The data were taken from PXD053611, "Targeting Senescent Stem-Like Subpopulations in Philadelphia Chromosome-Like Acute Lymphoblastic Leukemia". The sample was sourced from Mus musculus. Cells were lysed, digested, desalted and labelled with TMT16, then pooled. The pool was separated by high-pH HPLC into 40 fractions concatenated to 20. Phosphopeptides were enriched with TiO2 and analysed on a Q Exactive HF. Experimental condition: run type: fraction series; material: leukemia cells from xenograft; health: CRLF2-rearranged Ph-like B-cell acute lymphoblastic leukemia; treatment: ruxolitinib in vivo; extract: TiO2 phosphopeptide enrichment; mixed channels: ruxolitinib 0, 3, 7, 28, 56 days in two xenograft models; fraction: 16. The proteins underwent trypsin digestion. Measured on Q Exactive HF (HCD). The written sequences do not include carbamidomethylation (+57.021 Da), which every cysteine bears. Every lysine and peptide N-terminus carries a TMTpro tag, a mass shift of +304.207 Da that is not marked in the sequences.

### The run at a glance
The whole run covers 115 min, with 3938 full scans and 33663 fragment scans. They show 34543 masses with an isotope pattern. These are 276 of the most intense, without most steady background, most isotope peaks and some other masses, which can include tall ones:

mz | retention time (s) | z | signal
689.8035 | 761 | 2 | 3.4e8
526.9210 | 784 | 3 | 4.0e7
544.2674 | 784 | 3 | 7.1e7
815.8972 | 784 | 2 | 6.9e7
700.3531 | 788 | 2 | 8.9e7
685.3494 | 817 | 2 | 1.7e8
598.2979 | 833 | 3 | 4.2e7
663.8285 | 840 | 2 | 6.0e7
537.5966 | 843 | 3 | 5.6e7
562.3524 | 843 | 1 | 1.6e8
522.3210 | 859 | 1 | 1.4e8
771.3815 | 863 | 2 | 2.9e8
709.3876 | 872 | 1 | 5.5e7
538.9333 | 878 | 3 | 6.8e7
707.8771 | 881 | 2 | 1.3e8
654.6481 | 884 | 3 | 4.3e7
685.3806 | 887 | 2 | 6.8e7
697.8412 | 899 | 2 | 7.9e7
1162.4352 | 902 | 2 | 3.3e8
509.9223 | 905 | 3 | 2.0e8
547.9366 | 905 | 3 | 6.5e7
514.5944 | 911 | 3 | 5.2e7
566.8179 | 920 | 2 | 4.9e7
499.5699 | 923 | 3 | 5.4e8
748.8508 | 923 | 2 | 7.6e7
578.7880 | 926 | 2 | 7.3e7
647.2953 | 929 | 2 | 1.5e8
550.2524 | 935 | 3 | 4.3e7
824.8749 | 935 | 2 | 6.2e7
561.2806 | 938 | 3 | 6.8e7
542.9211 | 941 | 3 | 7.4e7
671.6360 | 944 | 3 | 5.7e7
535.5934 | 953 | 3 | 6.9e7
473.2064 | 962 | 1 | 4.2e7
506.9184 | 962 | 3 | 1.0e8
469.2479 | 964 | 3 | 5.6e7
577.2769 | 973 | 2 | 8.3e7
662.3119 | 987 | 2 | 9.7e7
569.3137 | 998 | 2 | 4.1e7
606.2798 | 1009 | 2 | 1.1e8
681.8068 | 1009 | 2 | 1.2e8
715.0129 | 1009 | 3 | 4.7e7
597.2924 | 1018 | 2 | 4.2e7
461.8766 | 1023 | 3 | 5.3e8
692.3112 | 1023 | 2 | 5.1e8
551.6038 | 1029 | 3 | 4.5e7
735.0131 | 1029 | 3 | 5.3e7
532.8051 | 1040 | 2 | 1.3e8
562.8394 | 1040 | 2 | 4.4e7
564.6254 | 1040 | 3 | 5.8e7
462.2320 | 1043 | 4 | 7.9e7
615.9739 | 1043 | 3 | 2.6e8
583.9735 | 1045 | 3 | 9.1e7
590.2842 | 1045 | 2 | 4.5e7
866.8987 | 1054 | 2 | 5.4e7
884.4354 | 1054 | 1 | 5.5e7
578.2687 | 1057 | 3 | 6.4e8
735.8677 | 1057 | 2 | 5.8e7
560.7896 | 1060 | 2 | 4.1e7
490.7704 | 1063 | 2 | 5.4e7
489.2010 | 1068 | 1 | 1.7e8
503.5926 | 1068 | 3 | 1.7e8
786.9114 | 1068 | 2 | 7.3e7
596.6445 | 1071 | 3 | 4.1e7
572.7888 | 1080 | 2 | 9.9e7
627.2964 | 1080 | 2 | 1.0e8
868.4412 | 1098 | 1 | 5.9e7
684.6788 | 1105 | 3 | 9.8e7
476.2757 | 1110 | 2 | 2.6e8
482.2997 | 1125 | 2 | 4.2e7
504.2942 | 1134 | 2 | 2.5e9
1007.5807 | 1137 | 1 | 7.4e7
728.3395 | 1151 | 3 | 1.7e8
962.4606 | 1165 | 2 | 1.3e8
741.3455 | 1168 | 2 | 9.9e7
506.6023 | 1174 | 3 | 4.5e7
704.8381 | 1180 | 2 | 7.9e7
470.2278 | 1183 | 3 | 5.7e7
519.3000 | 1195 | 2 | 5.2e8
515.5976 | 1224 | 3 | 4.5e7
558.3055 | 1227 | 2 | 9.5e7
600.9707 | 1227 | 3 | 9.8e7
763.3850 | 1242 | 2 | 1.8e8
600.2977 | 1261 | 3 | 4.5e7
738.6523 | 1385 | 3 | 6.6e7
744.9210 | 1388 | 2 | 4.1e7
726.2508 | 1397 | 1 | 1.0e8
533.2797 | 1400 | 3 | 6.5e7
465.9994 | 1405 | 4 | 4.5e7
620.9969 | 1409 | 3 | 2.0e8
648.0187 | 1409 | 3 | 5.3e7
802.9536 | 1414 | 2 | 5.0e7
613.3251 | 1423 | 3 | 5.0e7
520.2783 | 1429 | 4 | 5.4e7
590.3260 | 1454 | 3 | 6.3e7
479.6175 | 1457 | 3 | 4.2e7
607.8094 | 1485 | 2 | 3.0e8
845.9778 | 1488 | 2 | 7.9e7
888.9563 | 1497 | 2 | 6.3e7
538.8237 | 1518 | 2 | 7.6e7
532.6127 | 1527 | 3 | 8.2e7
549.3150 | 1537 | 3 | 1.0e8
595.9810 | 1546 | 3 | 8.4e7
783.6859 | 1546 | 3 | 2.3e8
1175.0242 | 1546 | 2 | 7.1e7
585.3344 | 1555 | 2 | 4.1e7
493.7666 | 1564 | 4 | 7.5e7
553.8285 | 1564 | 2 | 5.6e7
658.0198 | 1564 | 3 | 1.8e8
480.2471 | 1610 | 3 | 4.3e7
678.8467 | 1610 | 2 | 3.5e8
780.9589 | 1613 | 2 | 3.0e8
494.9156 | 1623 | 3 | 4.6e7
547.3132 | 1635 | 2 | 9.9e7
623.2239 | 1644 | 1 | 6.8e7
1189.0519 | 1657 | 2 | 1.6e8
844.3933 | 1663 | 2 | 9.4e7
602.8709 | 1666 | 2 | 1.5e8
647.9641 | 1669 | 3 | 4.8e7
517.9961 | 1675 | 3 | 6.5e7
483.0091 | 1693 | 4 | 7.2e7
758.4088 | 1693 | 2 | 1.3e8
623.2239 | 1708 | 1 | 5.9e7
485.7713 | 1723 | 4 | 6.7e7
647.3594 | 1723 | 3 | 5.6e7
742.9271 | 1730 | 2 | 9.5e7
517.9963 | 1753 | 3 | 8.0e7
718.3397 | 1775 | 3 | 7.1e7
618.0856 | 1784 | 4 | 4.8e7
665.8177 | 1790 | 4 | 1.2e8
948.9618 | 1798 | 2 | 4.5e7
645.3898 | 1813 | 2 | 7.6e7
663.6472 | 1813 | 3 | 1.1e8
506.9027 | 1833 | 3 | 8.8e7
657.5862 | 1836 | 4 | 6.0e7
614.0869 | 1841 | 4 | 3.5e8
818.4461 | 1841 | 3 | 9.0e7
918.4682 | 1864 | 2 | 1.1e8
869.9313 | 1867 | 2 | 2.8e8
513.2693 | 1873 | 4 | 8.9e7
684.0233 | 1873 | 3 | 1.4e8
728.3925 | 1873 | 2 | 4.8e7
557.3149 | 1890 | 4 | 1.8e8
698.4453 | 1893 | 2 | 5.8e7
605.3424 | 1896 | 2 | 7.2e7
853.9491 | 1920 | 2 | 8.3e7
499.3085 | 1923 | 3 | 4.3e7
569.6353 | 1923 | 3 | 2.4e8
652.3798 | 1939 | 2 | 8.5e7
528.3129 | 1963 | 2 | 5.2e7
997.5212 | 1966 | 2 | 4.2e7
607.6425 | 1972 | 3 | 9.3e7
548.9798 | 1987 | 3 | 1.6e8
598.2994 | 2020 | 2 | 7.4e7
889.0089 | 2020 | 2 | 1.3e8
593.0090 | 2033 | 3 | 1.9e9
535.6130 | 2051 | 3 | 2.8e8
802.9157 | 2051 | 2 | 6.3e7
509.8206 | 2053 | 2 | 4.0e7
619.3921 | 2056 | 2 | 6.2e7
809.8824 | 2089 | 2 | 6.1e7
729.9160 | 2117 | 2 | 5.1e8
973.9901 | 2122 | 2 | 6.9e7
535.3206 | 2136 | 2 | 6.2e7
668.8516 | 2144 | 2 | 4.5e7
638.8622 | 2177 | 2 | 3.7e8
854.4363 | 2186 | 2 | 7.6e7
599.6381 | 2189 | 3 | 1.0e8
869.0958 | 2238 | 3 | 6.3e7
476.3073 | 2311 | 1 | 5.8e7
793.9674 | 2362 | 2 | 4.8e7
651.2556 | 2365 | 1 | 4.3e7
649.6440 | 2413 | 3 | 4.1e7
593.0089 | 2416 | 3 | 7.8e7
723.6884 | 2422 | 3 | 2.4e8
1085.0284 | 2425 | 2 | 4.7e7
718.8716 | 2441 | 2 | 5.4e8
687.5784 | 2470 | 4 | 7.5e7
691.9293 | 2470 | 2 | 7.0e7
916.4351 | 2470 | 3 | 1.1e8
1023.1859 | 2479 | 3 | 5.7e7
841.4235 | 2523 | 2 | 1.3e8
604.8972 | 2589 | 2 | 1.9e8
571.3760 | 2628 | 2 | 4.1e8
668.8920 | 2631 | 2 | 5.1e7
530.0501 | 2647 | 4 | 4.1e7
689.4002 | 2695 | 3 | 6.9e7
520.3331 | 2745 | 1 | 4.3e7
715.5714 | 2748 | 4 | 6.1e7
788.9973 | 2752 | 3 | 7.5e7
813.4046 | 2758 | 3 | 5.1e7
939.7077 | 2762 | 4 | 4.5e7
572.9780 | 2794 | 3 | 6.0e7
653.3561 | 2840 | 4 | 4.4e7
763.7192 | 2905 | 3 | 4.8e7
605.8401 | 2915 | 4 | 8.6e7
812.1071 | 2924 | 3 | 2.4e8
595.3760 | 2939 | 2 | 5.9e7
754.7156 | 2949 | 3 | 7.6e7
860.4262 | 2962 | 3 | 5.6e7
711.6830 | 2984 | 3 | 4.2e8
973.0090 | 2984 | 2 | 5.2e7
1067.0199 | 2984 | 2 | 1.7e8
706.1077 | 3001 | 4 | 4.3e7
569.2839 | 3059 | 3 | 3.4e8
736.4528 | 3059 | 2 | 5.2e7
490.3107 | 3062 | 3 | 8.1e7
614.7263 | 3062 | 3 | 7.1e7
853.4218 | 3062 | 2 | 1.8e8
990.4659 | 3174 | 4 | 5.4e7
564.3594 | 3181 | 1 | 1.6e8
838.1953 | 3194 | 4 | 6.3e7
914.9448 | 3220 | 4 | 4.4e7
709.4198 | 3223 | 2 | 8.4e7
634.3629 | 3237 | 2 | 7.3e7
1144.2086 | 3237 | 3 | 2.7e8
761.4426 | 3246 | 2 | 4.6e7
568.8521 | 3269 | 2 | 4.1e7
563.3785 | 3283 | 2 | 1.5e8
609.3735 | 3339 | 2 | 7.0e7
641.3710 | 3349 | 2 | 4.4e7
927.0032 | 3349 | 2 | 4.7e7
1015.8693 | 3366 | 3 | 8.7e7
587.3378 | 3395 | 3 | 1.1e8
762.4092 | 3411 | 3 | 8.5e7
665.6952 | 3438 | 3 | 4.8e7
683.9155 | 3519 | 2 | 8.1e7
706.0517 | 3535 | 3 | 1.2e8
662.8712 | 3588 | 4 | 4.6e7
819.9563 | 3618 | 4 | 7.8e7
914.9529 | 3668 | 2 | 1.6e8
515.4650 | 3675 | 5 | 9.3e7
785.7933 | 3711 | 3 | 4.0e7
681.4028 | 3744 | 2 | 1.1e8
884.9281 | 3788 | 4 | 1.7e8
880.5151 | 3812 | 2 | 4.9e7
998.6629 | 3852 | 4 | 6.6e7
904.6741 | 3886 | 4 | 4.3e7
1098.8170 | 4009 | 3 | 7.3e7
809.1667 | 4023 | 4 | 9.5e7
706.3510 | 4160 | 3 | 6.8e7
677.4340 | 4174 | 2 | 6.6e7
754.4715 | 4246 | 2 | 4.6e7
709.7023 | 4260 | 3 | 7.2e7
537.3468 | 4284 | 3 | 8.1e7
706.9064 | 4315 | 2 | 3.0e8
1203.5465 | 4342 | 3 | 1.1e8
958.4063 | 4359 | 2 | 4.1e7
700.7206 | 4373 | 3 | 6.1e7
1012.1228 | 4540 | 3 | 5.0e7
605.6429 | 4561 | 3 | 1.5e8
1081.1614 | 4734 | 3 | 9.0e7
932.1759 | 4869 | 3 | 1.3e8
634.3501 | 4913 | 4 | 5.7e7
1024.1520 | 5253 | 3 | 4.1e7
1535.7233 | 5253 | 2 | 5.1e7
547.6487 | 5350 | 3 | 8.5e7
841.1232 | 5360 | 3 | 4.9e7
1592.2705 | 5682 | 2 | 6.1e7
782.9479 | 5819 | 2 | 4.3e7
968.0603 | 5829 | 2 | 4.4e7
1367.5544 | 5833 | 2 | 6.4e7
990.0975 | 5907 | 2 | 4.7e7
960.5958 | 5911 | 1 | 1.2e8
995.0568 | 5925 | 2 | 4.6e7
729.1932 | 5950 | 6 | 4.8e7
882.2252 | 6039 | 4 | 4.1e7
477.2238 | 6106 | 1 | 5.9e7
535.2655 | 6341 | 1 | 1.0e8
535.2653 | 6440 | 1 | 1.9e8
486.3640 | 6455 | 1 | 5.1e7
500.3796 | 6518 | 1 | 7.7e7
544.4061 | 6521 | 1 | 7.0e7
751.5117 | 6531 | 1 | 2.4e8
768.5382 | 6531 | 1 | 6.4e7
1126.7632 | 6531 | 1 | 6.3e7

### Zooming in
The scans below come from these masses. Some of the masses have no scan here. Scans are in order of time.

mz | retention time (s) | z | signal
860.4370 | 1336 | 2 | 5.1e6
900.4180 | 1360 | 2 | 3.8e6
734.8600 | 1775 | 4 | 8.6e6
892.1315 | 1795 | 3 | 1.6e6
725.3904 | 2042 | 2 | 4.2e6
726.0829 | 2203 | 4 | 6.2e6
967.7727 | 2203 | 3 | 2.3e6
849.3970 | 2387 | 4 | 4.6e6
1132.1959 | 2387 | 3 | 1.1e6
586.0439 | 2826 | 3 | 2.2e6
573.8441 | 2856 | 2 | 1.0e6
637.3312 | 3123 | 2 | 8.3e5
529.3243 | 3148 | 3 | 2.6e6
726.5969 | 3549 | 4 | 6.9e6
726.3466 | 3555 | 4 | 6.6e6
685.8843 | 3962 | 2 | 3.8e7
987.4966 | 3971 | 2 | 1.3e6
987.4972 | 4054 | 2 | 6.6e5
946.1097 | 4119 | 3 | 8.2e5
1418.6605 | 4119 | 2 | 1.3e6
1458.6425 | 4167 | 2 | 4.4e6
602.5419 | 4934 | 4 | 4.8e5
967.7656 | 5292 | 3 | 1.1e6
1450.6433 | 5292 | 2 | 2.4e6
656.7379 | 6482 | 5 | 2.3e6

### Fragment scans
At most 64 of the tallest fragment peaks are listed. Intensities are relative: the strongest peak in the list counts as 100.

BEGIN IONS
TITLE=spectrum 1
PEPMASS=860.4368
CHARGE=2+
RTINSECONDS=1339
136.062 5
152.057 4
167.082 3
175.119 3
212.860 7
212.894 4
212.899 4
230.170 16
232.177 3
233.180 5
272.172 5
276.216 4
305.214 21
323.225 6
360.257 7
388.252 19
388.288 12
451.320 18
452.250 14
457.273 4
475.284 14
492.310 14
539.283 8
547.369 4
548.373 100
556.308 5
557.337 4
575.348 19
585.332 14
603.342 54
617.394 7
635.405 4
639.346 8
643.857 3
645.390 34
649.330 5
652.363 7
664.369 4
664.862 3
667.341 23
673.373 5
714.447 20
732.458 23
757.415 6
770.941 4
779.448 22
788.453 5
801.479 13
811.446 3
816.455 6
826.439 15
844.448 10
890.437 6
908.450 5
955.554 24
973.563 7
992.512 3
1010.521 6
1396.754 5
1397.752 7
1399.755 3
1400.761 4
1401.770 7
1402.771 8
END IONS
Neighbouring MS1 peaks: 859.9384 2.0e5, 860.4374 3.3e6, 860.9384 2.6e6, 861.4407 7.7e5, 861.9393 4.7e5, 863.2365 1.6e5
Proposed peptides:
* M[Oxidation]SQPGS[Phospho]PSPK | 0.65
* M[Oxidation]SQPGSPS[Phospho]PK | 0.30
The site of the modification is ambiguous.
Fragment matches (first sequence): 451.320: y1; 548.373: y2; 635.405: y3; 732.458: y4; 452.250: b1; 539.283: b2; 667.341: b3; 617.394: y3-H2O; 714.447: y4-H2O; 801.479: y5-H3PO4; 955.554: y7-H3PO4; 475.284: b2-CH4SO; 603.342: b3-CH4SO; 649.330: b3-H2O; 757.415: b5-CH4SO; 890.437: b6-H3PO4; 639.346: a3; 811.446: p-H3PO4 2+; 305.214: tag ion

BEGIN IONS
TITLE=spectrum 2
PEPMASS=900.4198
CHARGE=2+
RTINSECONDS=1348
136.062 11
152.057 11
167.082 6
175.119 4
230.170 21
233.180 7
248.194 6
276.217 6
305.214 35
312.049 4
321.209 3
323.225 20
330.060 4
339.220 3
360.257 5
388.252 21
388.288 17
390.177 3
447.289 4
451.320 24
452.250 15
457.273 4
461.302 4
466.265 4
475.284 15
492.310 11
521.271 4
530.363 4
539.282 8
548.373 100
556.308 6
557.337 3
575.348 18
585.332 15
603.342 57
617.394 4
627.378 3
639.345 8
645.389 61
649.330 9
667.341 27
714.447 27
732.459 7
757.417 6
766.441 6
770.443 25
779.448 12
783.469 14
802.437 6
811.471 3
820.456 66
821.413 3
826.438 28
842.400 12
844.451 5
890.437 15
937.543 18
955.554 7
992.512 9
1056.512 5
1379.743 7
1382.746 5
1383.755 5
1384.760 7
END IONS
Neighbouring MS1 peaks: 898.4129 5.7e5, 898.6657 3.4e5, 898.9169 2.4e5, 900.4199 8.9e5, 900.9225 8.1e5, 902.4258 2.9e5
Proposed peptides:
* M[Oxidation]SQPGS[Phospho]PS[Phospho]PK | 0.99
Fragment matches: 451.320: y1; 548.373: y2; 452.250: b1; 539.282: b2; 667.341: b3; 821.413: b5; 530.363: y2-H2O; 617.394: y3-H3PO4; 714.447: y4-H3PO4; 475.284: b2-CH4SO; 521.271: b2-H2O; 603.342: b3-CH4SO; 649.330: b3-H2O; 757.417: b5-CH4SO; 890.437: b6-H3PO4; 639.345: a3; 305.214: tag ion

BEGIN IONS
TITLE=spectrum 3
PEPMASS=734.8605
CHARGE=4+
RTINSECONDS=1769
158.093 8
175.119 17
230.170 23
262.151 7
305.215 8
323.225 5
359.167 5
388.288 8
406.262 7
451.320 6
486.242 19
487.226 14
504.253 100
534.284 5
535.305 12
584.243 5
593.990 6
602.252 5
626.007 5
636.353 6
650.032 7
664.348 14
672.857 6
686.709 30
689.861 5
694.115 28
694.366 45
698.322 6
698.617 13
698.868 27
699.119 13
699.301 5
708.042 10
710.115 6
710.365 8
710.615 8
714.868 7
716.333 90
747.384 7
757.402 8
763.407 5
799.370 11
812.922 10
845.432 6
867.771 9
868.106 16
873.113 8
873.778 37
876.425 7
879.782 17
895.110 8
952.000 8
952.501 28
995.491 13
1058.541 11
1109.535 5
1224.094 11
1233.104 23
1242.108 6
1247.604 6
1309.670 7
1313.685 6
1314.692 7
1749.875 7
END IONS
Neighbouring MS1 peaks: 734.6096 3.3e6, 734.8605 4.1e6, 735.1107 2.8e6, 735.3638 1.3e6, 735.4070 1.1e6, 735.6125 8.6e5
Proposed peptides:
* TEEM[Oxidation]EAKRENPVT[Phospho]PDQNSR isolated at M+1 | 0.95
Fragment matches: 175.119: y1; 262.151: y2; 504.253: y4; 716.333: y6; 406.262: b1; 535.305: b2; 664.348: b3; 158.093: y1-NH3; 359.167: y3-NH3; 486.242: y4-H2O; 487.226: y4-NH3; 602.252: y5-NH3; 698.322: y6-H2O; 699.301: y6-NH3; 799.370: y7-H3PO4; 995.491: y9-H3PO4; 1109.535: y10-H3PO4; 747.384: b4-CH4SO; 876.425: b5-CH4SO; 636.353: a3; 710.115: p-H3PO4 4+; 305.215: tag ion; 710.365: p-H3PO4 4+ isotope; 710.615: p-H3PO4 4+ 2nd isotope

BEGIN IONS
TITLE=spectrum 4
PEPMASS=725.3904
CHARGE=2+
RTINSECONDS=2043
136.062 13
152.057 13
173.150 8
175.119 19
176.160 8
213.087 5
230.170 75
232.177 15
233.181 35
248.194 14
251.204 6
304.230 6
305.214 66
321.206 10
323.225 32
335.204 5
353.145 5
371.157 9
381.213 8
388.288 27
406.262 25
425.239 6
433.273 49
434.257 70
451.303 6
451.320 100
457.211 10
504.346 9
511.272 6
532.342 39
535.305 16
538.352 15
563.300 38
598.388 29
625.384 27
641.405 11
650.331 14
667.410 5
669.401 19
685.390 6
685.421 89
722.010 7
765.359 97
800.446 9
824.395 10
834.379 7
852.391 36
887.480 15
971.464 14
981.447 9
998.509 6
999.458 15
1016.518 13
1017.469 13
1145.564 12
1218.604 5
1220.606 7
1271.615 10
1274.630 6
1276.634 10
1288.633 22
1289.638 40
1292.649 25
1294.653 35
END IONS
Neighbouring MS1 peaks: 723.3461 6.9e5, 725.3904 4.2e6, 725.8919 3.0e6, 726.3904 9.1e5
Proposed peptides:
* EESDSFK | 0.99
Fragment matches: 451.320: y1; 598.388: y2; 685.421: y3; 800.446: y4; 887.480: y5; 1016.518: y6; 434.257: b1; 563.300: b2; 650.331: b3; 765.359: b4; 852.391: b5; 999.458: b6; 667.410: y3-H2O; 998.509: y6-H2O; 834.379: b5-H2O; 981.447: b6-H2O; 406.262: a1; 535.305: a2; 824.395: a5; 971.464: a6; 305.214: tag ion

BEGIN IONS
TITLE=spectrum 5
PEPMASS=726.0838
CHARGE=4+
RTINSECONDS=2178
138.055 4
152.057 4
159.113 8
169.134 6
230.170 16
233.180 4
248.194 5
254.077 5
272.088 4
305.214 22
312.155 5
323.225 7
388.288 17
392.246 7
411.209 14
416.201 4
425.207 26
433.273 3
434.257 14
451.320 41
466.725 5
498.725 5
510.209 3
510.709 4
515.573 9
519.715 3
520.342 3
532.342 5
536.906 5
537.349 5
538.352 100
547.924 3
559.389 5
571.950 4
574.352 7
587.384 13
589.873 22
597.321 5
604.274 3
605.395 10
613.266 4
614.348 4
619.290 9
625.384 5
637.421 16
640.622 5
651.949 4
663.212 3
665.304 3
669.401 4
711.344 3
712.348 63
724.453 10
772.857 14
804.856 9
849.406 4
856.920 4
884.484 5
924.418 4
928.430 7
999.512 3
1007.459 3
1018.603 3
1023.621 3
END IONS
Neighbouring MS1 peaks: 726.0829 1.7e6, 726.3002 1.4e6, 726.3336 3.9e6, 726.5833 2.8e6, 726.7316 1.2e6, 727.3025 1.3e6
Proposed peptides:
* EYDHM[Oxidation]NGSRES[Phospho]PVDCSVSK | 0.80
* EYDHM[Oxidation]NGS[Phospho]RESPVDCSVSK | 0.20
The site of the modification is ambiguous.
Fragment matches (first sequence): 451.320: y1; 538.352: y2; 637.421: y3; 724.453: y4; 884.484: y5; 999.512: y6; 434.257: b1; 597.321: b2; 712.348: b3; 849.406: b4; 425.207: b4 2+; 498.725: b5 2+; 520.342: y2-H2O; 416.201: b4-H2O 2+; 804.856: b11-H3PO4 2+; 312.155: int PVD; 305.214: tag ion

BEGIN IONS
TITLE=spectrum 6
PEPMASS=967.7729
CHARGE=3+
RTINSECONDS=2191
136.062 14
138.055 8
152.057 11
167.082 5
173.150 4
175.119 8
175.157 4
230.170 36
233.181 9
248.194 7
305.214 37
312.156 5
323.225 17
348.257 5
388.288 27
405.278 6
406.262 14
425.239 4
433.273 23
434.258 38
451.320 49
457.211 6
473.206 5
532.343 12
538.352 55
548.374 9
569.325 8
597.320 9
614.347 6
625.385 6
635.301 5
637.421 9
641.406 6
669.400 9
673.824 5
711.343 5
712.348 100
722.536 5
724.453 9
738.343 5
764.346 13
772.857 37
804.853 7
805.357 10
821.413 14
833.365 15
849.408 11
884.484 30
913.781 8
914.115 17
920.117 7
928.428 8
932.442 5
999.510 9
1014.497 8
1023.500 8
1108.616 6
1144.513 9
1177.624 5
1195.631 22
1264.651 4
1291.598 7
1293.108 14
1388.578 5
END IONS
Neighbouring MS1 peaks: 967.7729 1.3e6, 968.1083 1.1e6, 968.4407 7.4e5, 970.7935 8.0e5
Proposed peptides:
* EYDHM[Oxidation]NGSRES[Phospho]PVDCSVSK | 0.90
* EYDHM[Oxidation]NGS[Phospho]RESPVDCSVSK | 0.05
The site of the modification is ambiguous.
Fragment matches (first sequence): 451.320: y1; 538.352: y2; 637.421: y3; 724.453: y4; 884.484: y5; 999.510: y6; 1195.631: y8; 434.258: b1; 597.320: b2; 712.348: b3; 849.408: b4; 1177.624: y8-H2O; 1264.651: y9-H3PO4; 932.442: b5-CH4SO; 804.853: b11-H3PO4 2+; 406.262: a1; 569.325: a2; 821.413: a4; 312.156: int PVD; 305.214: tag ion; 805.357: b11-H3PO4 2+ isotope

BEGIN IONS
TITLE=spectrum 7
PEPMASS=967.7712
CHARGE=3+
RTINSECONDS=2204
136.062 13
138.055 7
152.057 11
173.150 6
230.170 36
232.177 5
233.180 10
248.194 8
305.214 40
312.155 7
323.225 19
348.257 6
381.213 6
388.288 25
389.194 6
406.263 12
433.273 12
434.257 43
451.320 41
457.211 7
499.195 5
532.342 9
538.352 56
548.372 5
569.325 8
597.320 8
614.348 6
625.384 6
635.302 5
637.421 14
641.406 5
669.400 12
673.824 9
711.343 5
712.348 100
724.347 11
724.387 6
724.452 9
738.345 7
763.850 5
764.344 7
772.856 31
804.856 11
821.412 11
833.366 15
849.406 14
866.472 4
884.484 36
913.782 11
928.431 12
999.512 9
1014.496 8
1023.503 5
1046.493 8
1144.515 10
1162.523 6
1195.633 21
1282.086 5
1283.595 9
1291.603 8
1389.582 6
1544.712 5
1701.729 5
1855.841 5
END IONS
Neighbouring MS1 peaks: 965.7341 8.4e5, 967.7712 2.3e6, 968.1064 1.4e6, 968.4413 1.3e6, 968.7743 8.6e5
Same precursor as scan 6 and at about the same time. Shared peaks include scan 6's b4, y1, y2, y3, y4, y5, y6 and y8.
Proposed peptides:
* EYDHM[Oxidation]NGSRES[Phospho]PVDCSVSK | 0.80
* EYDHM[Oxidation]NGS[Phospho]RESPVDCSVSK | 0.15
The site of the modification is ambiguous.
Fragment matches (first sequence): 451.320: y1; 538.352: y2; 637.421: y3; 724.452: y4; 884.484: y5; 999.512: y6; 1195.633: y8; 434.257: b1; 597.320: b2; 712.348: b3; 849.406: b4; 866.472: y5-H2O; 1046.493: y16-H3PO4 2+; 804.856: b11-H3PO4 2+; 406.263: a1; 569.325: a2; 821.412: a4; 312.155: int PVD; 305.214: tag ion

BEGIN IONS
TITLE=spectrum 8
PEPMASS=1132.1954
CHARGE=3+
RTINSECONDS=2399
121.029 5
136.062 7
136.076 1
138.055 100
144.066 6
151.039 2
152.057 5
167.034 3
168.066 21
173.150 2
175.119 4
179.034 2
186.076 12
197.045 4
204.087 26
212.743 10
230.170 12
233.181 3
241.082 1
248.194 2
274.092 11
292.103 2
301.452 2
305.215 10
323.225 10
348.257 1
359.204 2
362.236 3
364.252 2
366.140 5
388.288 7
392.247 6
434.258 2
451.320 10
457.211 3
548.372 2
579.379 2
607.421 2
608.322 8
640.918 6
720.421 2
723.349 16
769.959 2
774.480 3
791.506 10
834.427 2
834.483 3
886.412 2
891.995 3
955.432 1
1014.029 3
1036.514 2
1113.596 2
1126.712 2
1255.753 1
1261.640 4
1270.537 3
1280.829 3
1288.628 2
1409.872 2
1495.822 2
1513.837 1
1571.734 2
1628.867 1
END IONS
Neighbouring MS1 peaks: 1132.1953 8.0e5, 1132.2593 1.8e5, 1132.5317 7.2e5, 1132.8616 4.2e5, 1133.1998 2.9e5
Proposed peptides:
* STDDYS[Phospho]EADEDDEEEGKPSRK | 0.99
Fragment matches: 451.320: y1; 607.421: y2; 791.506: y4; 1280.829: y6; 640.918: y6 2+; 1409.872: y7; 769.959: y8 2+; 834.483: y9 2+; 891.995: y10 2+; 1014.029: y12 2+; 392.247: b1; 608.322: b3; 723.349: b4; 886.412: b5; 774.480: y4-NH3; 955.432: b6-H3PO4; 1270.537: b9-H3PO4; 364.252: a1; 136.076: immonium Y; 305.215: tag ion

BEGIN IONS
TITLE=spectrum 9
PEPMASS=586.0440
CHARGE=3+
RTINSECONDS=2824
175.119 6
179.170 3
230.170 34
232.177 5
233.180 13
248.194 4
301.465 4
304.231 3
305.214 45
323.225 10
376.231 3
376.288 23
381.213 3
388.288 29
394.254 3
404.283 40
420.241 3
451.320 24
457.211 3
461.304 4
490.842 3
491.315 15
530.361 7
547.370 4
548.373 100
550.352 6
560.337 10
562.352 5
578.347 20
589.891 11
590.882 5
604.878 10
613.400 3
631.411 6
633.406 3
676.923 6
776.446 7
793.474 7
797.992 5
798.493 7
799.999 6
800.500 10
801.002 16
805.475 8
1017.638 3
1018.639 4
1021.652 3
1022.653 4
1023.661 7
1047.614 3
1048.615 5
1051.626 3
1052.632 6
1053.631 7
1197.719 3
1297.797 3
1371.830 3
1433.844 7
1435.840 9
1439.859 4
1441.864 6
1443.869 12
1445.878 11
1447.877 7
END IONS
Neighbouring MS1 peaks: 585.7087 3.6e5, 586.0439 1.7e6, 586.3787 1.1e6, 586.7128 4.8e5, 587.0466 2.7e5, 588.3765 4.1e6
Proposed peptides:
* VSSPTKPK | 0.99
Fragment matches: 451.320: y1; 548.373: y2; 490.842: y3 2+; 589.891: y5 2+; 633.406: y6 2+; 676.923: y7 2+; 404.283: b1; 491.315: b2; 578.347: b3; 776.446: b5; 604.878: b6 2+; 530.361: y2-H2O; 560.337: b3-H2O; 376.288: a1; 550.352: a3; 613.400: int PTK-H2O; 631.411: int PTK; 305.214: tag ion

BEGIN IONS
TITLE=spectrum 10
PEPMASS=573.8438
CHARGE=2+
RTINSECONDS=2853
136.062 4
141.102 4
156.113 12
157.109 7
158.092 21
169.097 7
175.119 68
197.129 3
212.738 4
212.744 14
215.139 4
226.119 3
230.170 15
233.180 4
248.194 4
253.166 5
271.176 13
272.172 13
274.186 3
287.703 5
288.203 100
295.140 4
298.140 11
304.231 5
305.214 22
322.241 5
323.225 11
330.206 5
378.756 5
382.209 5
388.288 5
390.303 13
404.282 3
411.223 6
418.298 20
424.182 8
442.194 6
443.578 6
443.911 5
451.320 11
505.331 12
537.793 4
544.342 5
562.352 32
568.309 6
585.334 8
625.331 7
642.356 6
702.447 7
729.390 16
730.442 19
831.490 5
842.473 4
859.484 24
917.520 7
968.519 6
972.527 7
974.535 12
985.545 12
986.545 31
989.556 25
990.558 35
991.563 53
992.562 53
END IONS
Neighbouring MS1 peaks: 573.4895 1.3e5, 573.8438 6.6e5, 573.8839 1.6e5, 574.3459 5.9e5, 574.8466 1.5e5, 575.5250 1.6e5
Proposed peptides:
* LSGPAELR | 0.99
Fragment matches: 175.119: y1; 288.203: y2; 585.334: y5; 642.356: y6; 729.390: y7; 418.298: b1; 505.331: b2; 562.352: b3; 730.442: b5; 859.484: b6; 157.109: y1-H2O; 158.092: y1-NH3; 271.176: y2-NH3; 568.309: y5-NH3; 625.331: y6-NH3; 544.342: b3-H2O; 390.303: a1; 702.447: a5; 831.490: a6; 141.102: int PA-CO; 169.097: int PA; 226.119: int GPA; 298.140: int PAE; 411.223: int PAEL; 305.214: tag ion

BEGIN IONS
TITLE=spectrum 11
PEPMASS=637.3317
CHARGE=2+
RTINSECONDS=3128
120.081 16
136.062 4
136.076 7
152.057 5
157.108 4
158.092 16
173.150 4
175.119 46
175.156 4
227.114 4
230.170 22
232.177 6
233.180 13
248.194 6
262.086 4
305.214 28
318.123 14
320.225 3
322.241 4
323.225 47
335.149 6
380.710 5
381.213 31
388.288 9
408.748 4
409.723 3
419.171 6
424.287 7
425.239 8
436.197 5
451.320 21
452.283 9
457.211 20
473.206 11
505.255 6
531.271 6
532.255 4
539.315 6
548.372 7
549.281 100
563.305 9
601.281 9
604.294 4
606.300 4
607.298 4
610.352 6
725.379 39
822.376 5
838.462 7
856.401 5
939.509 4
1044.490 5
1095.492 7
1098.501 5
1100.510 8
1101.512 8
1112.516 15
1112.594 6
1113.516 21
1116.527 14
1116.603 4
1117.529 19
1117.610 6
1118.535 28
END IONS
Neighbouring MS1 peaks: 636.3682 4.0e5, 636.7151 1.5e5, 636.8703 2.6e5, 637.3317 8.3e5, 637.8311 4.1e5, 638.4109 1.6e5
Proposed peptides:
* FSADLTCR | 0.99
Fragment matches: 175.119: y1; 335.149: y2; 436.197: y3; 549.281: y4; 822.376: y7; 452.283: b1; 539.315: b2; 610.352: b3; 725.379: b4; 838.462: b5; 939.509: b6; 157.108: y1-H2O; 158.092: y1-NH3; 318.123: y2-NH3; 419.171: y3-NH3; 531.271: y4-H2O; 532.255: y4-NH3; 424.287: a1; 120.081: immonium F; 305.214: tag ion

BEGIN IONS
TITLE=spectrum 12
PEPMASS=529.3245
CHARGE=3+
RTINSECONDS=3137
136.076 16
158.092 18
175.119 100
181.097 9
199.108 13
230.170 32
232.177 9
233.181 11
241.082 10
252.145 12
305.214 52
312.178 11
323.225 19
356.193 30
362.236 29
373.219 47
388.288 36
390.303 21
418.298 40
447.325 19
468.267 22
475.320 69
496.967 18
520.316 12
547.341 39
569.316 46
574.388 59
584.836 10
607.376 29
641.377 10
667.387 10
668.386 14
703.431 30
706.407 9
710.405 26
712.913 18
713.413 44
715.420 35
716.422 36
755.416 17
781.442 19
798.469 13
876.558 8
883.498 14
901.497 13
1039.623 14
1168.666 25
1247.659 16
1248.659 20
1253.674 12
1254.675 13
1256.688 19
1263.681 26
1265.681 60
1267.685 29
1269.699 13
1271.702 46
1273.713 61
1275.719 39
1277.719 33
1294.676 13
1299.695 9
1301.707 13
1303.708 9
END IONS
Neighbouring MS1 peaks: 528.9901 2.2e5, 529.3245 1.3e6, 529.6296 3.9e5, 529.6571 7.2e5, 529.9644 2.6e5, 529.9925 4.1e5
Proposed peptides:
* IEYAKPTR | 0.99
Fragment matches: 175.119: y1; 373.219: y3; 876.558: y5; 1039.623: y6; 520.316: y6 2+; 1168.666: y7; 584.836: y7 2+; 418.298: b1; 547.341: b2; 710.405: b3; 781.442: b4; 607.376: b5 2+; 158.092: y1-NH3; 356.193: y3-NH3; 390.303: a1; 136.076: immonium Y; 305.214: tag ion

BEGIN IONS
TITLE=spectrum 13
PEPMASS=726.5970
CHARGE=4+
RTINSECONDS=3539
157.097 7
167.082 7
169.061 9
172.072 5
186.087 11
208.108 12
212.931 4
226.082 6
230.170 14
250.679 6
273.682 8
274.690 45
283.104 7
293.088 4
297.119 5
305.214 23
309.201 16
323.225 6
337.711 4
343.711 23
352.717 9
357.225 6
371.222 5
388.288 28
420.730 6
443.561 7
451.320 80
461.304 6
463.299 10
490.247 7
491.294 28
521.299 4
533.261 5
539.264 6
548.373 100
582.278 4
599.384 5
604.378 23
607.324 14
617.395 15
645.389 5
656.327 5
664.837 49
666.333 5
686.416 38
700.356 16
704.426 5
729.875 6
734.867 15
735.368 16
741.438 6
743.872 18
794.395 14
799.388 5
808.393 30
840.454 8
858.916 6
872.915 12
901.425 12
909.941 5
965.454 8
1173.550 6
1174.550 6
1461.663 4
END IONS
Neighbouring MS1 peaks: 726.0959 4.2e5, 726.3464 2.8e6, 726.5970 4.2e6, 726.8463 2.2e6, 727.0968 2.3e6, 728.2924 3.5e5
Proposed peptides:
* WLHSGRGDDASEEGQNGSS[Phospho]PK isolated at M+1 | 0.95
Fragment matches: 451.320: y1; 548.373: y2; 274.690: y2 2+; 491.294: b1; 604.378: b2; 741.438: b3; 371.222: b3 2+; 521.299: b6 2+; 607.324: b8 2+; 664.837: b9 2+; 443.561: b9 3+; 700.356: b10 2+; 743.872: b11 2+; 808.393: b12 2+; 539.264: b12 3+; 872.915: b13 2+; 582.278: b13 3+; 901.425: b14 2+; 965.454: b15 2+; 617.395: y3-H3PO4; 309.201: y3-H3PO4 2+; 704.426: y4-H3PO4; 352.717: y4-H3PO4 2+; 656.327: b9-NH3 2+; 734.867: b11-H2O 2+; 799.388: b12-H2O 2+; 463.299: a1; 172.072: int NG; 186.087: int GQ; 305.214: tag ion; 735.368: b11-H2O 2+ isotope

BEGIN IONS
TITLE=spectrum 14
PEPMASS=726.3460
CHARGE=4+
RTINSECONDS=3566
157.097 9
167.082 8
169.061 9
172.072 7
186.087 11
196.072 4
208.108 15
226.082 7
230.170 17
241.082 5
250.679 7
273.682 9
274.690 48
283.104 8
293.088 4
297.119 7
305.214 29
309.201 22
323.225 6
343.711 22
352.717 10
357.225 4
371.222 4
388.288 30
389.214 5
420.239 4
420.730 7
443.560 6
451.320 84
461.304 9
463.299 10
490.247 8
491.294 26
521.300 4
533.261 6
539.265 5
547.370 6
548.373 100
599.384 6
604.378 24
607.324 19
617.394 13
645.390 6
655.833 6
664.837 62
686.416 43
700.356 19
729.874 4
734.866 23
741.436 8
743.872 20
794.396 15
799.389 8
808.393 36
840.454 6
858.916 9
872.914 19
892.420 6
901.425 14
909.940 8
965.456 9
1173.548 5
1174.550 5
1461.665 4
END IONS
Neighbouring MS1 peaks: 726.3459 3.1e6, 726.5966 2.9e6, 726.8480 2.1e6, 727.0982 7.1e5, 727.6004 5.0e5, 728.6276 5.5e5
Proposed peptides:
* WLHSGRGDDASEEGQNGSS[Phospho]PK | 0.99
Fragment matches: 451.320: y1; 548.373: y2; 274.690: y2 2+; 491.294: b1; 604.378: b2; 741.436: b3; 371.222: b3 2+; 521.300: b6 2+; 607.324: b8 2+; 664.837: b9 2+; 443.560: b9 3+; 700.356: b10 2+; 743.872: b11 2+; 808.393: b12 2+; 539.265: b12 3+; 872.914: b13 2+; 901.425: b14 2+; 965.456: b15 2+; 617.394: y3-H3PO4; 309.201: y3-H3PO4 2+; 352.717: y4-H3PO4 2+; 655.833: b9-H2O 2+; 734.866: b11-H2O 2+; 799.389: b12-H2O 2+; 892.420: b14-H2O 2+; 463.299: a1; 172.072: int NG; 186.087: int GQ; 305.214: tag ion

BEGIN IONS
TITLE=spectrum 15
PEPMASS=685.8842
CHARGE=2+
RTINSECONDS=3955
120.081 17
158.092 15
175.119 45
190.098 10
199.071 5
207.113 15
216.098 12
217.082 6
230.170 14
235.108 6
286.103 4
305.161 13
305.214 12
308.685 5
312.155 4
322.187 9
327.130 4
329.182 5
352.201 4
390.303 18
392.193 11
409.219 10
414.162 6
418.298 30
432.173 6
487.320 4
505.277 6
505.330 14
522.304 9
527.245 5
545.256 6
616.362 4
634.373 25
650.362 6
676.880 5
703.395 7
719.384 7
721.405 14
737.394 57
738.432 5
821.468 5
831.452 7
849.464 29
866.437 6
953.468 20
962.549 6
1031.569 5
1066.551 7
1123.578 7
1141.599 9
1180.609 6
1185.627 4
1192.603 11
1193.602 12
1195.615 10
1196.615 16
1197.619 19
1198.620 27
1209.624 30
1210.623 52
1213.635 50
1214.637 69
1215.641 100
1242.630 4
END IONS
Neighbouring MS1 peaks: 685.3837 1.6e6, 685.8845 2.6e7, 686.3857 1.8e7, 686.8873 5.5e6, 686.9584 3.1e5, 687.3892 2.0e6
Proposed peptides:
* LSESQLSFR | 0.99
Fragment matches: 175.119: y1; 322.187: y2; 409.219: y3; 522.304: y4; 650.362: y5; 737.394: y6; 866.437: y7; 953.468: y8; 418.298: b1; 505.330: b2; 634.373: b3; 721.405: b4; 849.464: b5; 962.549: b6; 158.092: y1-NH3; 305.161: y2-NH3; 392.193: y3-NH3; 505.277: y4-NH3; 719.384: y6-H2O; 487.320: b2-H2O; 616.362: b3-H2O; 703.395: b4-H2O; 831.452: b5-H2O; 1031.569: b7-H2O; 390.303: a1; 821.468: a5; 676.880: p-H2O 2+; 199.071: int SE-H2O; 207.113: int SF-CO; 216.098: int SQ; 217.082: int SE; 235.108: int SF; 329.182: int SQL; 432.173: int SESQ; 120.081: immonium F; 305.214: tag ion

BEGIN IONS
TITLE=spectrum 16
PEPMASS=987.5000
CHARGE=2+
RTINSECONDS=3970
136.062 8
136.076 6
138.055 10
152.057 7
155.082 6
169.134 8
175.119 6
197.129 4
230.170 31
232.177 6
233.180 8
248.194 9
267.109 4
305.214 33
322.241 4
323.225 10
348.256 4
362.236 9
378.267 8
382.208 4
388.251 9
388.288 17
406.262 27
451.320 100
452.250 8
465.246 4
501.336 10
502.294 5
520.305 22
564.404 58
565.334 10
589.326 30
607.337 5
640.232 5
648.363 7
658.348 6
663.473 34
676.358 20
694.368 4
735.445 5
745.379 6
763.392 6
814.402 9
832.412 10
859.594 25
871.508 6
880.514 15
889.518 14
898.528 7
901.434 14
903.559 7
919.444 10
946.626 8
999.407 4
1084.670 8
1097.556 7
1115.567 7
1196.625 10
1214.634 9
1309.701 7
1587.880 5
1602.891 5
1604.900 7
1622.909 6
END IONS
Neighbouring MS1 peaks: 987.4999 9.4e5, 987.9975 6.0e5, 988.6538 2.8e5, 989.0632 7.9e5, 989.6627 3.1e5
Proposed peptides:
* TNSSS[Phospho]S[Phospho]SPVVLK | 0.65
* TNSSS[Phospho]SS[Phospho]PVVLK | 0.20
* TNSSSS[Phospho]S[Phospho]PVVLK | 0.05
* TNSS[Phospho]SS[Phospho]SPVVLK | 0.05
The site of the modification is ambiguous.
Fragment matches (first sequence): 451.320: y1; 564.404: y2; 663.473: y3; 859.594: y5; 946.626: y6; 406.262: b1; 520.305: b2; 607.337: b3; 694.368: b4; 502.294: b2-H2O; 589.326: b3-H2O; 676.358: b4-H2O; 763.392: b5-H3PO4; 378.267: a1; 169.134: int PV-CO; 197.129: int PV; 305.214: tag ion

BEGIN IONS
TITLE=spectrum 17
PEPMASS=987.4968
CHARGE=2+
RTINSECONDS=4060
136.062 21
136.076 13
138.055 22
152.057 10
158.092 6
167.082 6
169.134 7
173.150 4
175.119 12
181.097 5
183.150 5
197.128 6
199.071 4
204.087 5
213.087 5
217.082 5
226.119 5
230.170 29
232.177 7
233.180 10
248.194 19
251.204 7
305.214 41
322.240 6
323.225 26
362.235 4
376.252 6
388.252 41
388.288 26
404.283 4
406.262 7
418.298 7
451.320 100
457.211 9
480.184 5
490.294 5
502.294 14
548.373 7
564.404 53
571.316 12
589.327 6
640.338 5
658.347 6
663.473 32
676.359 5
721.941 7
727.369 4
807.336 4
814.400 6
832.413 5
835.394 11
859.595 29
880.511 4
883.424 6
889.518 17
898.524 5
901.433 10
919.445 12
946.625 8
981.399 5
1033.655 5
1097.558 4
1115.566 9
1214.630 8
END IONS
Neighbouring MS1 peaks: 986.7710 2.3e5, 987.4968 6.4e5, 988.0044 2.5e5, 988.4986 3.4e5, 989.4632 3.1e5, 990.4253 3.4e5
Proposed peptides:
* TNS[Phospho]SS[Phospho]SSPVVLK | 0.40
* T[Phospho]NSSS[Phospho]SSPVVLK | 0.30
* TNSS[Phospho]S[Phospho]SSPVVLK | 0.10
* other | 0.20
The site of the modification is ambiguous.
Fragment matches (first sequence): 451.320: y1; 564.404: y2; 663.473: y3; 859.595: y5; 946.625: y6; 1033.655: y7; 406.262: b1; 502.294: b2-H2O; 589.327: b3-H3PO4; 676.359: b4-H3PO4; 305.214: tag ion

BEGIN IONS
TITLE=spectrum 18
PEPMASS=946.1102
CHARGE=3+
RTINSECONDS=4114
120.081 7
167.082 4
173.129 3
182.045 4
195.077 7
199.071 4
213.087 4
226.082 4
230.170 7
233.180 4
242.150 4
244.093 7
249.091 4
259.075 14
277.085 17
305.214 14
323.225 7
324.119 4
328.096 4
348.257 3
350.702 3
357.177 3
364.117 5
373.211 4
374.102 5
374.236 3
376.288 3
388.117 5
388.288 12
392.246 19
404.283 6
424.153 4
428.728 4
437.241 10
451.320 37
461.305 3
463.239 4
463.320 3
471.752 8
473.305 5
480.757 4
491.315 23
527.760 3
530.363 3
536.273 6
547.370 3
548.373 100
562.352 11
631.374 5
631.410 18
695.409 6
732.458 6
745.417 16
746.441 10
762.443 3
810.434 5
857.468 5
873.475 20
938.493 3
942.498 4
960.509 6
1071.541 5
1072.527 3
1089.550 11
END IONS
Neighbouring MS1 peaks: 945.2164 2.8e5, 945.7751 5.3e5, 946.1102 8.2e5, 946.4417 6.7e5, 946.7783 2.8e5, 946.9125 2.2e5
Proposed peptides:
* SVAS[Phospho]NQSEMEYSSLQDM[Oxidation]PK isolated at M+1 | 0.98
Fragment matches: 451.320: y1; 548.373: y2; 695.409: y3; 810.434: y4; 938.493: y5; 392.246: b1; 491.315: b2; 562.352: b3; 530.363: y2-H2O; 631.410: y3-CH4SO; 746.441: y4-CH4SO; 473.305: b2-H2O; 631.374: b4-H3PO4; 745.417: b5-H3PO4; 873.475: b6-H3PO4; 960.509: b7-H3PO4; 1089.550: b8-H3PO4; 463.320: a2; 242.150: int LQ; 244.093: int QD; 357.177: int LQD; 424.153: int MEY; 305.214: tag ion

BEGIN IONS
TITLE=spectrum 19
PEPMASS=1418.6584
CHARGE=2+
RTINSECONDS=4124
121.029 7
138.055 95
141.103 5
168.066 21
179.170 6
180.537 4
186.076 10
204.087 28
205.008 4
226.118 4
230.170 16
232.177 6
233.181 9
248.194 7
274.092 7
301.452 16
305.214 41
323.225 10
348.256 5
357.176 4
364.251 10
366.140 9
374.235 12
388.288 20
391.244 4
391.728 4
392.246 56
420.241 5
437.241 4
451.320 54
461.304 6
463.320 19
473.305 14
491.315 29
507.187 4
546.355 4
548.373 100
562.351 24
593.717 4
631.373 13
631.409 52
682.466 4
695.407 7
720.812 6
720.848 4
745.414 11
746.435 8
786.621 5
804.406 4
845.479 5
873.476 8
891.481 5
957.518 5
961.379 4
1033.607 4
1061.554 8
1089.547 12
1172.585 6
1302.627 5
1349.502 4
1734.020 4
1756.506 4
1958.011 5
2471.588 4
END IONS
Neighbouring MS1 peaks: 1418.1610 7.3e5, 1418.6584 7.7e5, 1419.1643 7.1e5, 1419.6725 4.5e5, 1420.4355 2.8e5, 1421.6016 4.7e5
Proposed peptides:
* SVAS[Phospho]NQSEMEYSSLQDM[Oxidation]PK isolated at M+1 | 0.30
* SVASNQS[Phospho]EMEYSSLQDM[Oxidation]PK isolated at M+1 | 0.30
* SVASNQSEMEYSS[Phospho]LQDM[Oxidation]PK isolated at M+1 | 0.15
* SVASNQSEMEYS[Phospho]SLQDM[Oxidation]PK isolated at M+1 | 0.15
The site of the modification is ambiguous.
Fragment matches (first sequence): 451.320: y1; 548.373: y2; 695.407: y3; 392.246: b1; 491.315: b2; 562.351: b3; 631.409: y3-CH4SO; 746.435: y4-CH4SO; 473.305: b2-H2O; 631.373: b4-H3PO4; 745.414: b5-H3PO4; 873.476: b6-H3PO4; 1089.547: b8-H3PO4; 364.251: a1; 463.320: a2; 357.176: int LQD; 305.214: tag ion

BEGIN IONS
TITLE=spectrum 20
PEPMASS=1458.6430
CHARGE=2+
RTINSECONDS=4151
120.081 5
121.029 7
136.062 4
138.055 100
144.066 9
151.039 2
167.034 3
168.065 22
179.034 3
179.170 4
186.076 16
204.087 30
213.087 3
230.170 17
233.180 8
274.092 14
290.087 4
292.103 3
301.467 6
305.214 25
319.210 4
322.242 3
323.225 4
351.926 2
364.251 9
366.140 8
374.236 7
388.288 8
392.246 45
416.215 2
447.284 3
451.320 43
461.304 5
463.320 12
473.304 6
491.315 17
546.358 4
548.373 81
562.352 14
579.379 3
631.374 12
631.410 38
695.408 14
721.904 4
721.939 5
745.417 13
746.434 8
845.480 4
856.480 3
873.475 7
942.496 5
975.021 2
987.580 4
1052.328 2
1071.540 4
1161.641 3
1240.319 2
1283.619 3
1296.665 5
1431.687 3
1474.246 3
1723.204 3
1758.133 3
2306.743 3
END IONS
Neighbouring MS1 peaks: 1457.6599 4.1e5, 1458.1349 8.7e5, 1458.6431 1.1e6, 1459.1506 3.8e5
Proposed peptides:
* SVAS[Phospho]NQSEMEYSS[Phospho]LQDM[Oxidation]PK isolated at M+1 | 0.45
* SVAS[Phospho]NQSEMEYS[Phospho]SLQDM[Oxidation]PK isolated at M+1 | 0.35
* SVAS[Phospho]NQS[Phospho]EMEYSSLQDM[Oxidation]PK isolated at M+1 | 0.10
The site of the modification is ambiguous.
Fragment matches (first sequence): 451.320: y1; 548.373: y2; 695.408: y3; 392.246: b1; 491.315: b2; 562.352: b3; 631.410: y3-CH4SO; 746.434: y4-CH4SO; 987.580: y6-CH4SO; 473.304: b2-H2O; 631.374: b4-H3PO4; 745.417: b5-H3PO4; 873.475: b6-H3PO4; 364.251: a1; 463.320: a2; 305.214: tag ion

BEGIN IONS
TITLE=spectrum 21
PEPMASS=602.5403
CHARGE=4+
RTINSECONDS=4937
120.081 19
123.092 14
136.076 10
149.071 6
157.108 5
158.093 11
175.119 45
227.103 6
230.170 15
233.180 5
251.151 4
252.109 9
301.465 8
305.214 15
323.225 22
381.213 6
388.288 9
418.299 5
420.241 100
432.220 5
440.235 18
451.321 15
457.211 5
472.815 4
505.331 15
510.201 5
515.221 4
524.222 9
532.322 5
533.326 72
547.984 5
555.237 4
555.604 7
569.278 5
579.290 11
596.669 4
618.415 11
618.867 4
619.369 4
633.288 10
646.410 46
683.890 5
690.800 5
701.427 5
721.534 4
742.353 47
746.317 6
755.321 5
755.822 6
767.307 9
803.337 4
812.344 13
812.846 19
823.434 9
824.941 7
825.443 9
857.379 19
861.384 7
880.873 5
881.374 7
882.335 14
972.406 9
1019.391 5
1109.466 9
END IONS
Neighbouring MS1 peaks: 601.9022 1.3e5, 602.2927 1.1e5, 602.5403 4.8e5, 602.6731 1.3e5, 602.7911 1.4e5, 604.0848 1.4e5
Proposed peptides:
* DLLHNEDRHDDYFQER isolated at M+1 | 0.90
Fragment matches: 175.119: y1; 432.220: y3; 579.290: y4; 742.353: y5; 857.379: y6; 972.406: y7; 1109.466: y8; 555.237: y8 2+; 633.288: y9 2+; 690.800: y10 2+; 755.321: y11 2+; 812.344: y12 2+; 880.873: y13 2+; 420.241: b1; 533.326: b2; 646.410: b3; 555.604: b11 3+; 157.108: y1-H2O; 158.093: y1-NH3; 746.317: y11-H2O 2+; 803.337: y12-H2O 2+; 505.331: a2; 618.415: a3; 251.151: int LH; 252.109: int HN; 515.221: int NEDR; 524.222: int DRHD; 120.081: immonium F; 136.076: immonium Y; 305.214: tag ion; 755.822: y11 2+ isotope; 812.846: y12 2+ isotope; 881.374: y13 2+ isotope

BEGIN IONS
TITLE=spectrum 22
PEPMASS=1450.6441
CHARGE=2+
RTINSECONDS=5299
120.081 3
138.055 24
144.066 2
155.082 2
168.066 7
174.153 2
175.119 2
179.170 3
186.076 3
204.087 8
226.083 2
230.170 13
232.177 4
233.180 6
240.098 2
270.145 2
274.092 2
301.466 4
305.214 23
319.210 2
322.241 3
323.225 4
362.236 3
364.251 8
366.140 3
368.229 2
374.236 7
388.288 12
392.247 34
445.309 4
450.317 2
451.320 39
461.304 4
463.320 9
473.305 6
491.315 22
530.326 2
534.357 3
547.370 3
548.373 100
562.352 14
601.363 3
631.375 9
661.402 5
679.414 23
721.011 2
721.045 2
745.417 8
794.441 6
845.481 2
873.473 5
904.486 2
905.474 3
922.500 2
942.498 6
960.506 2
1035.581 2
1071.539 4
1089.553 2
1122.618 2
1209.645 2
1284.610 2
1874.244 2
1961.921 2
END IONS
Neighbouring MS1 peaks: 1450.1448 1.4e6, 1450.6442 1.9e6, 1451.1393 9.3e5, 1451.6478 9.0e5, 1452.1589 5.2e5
Proposed peptides:
* SVAS[Phospho]NQSEMEY[Phospho]SSLQDMPK isolated at M+1 | 0.80
* SVAS[Phospho]NQSEMEYS[Phospho]SLQDMPK isolated at M+1 | 0.15
The site of the modification is ambiguous.
Fragment matches (first sequence): 451.320: y1; 548.373: y2; 679.414: y3; 794.441: y4; 922.500: y5; 1035.581: y6; 1122.618: y7; 1209.645: y8; 392.247: b1; 491.315: b2; 562.352: b3; 661.402: y3-H2O; 904.486: y5-H2O; 905.474: y5-NH3; 473.305: b2-H2O; 631.375: b4-H3PO4; 745.417: b5-H3PO4; 873.473: b6-H3PO4; 960.506: b7-H3PO4; 1089.553: b8-H3PO4; 364.251: a1; 463.320: a2; 534.357: a3; 305.214: tag ion

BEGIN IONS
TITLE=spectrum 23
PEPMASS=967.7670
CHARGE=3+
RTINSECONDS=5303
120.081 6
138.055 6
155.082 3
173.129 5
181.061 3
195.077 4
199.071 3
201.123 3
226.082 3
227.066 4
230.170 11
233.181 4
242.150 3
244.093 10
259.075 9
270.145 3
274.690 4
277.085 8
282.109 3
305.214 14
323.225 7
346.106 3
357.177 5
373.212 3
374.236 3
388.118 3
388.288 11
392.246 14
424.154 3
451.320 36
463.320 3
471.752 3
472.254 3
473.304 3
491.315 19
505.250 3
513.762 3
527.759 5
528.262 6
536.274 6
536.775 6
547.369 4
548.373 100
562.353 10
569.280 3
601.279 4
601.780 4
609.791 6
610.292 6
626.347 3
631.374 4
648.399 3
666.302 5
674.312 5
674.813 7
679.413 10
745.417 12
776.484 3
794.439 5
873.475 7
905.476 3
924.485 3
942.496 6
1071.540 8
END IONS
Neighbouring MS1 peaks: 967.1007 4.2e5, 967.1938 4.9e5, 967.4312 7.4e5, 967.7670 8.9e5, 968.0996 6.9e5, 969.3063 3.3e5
Proposed peptides:
* SVAS[Phospho]NQS[Phospho]EMEYSSLQDMPK isolated at M+2 | 0.30
* SVAS[Phospho]NQSEMEYS[Phospho]SLQDMPK isolated at M+2 | 0.30
* SVAS[Phospho]NQSEMEYSS[Phospho]LQDMPK isolated at M+2 | 0.25
* SVAS[Phospho]NQSEMEY[Phospho]SSLQDMPK isolated at M+2 | 0.10
The site of the modification is ambiguous.
Fragment matches (first sequence): 451.320: y1; 548.373: y2; 274.690: y2 2+; 679.413: y3; 794.439: y4; 392.246: b1; 491.315: b2; 562.353: b3; 905.476: y5-NH3; 473.304: b2-H2O; 631.374: b4-H3PO4; 745.417: b5-H3PO4; 873.475: b6-H3PO4; 463.320: a2; 173.129: int SL-CO; 201.123: int SL; 242.150: int LQ; 244.093: int QD; 357.177: int LQD; 424.154: int MEY; 305.214: tag ion

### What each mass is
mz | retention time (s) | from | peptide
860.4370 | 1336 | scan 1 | M[Oxidation]SQPGS[Phospho]PSPK (site uncertain)
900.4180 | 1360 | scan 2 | M[Oxidation]SQPGS[Phospho]PS[Phospho]PK
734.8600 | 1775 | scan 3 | TEEM[Oxidation]EAKRENPVT[Phospho]PDQNSR isolated at M+1
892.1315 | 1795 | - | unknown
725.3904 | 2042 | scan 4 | EESDSFK
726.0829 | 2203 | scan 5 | EYDHM[Oxidation]NGSRES[Phospho]PVDCSVSK (site uncertain)
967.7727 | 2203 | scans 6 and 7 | EYDHM[Oxidation]NGSRES[Phospho]PVDCSVSK (site uncertain)
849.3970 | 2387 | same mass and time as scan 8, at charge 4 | STDDYS[Phospho]EADEDDEEEGKPSRK
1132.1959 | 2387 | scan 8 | STDDYS[Phospho]EADEDDEEEGKPSRK
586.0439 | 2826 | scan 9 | VSSPTKPK
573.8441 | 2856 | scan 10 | LSGPAELR
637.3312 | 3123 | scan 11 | FSADLTCR
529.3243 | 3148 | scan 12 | IEYAKPTR
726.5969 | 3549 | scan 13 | WLHSGRGDDASEEGQNGSS[Phospho]PK isolated at M+1
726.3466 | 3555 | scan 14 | WLHSGRGDDASEEGQNGSS[Phospho]PK
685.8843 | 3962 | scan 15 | LSESQLSFR
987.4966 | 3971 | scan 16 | TNSSS[Phospho]S[Phospho]SPVVLK (site uncertain)
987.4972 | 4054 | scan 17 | TNS[Phospho]SS[Phospho]SSPVVLK (site uncertain)
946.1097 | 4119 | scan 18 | SVAS[Phospho]NQSEMEYSSLQDM[Oxidation]PK isolated at M+1
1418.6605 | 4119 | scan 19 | SVAS[Phospho]NQSEMEYSSLQDM[Oxidation]PK isolated at M+1 (site uncertain)
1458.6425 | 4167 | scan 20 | SVAS[Phospho]NQSEMEYSS[Phospho]LQDM[Oxidation]PK isolated at M+1 (site uncertain)
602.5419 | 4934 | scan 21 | DLLHNEDRHDDYFQER isolated at M+1
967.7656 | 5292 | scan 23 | SVAS[Phospho]NQS[Phospho]EMEYSSLQDMPK isolated at M+2 (site uncertain)
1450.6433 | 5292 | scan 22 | SVAS[Phospho]NQSEMEY[Phospho]SSLQDMPK isolated at M+1 (site uncertain)
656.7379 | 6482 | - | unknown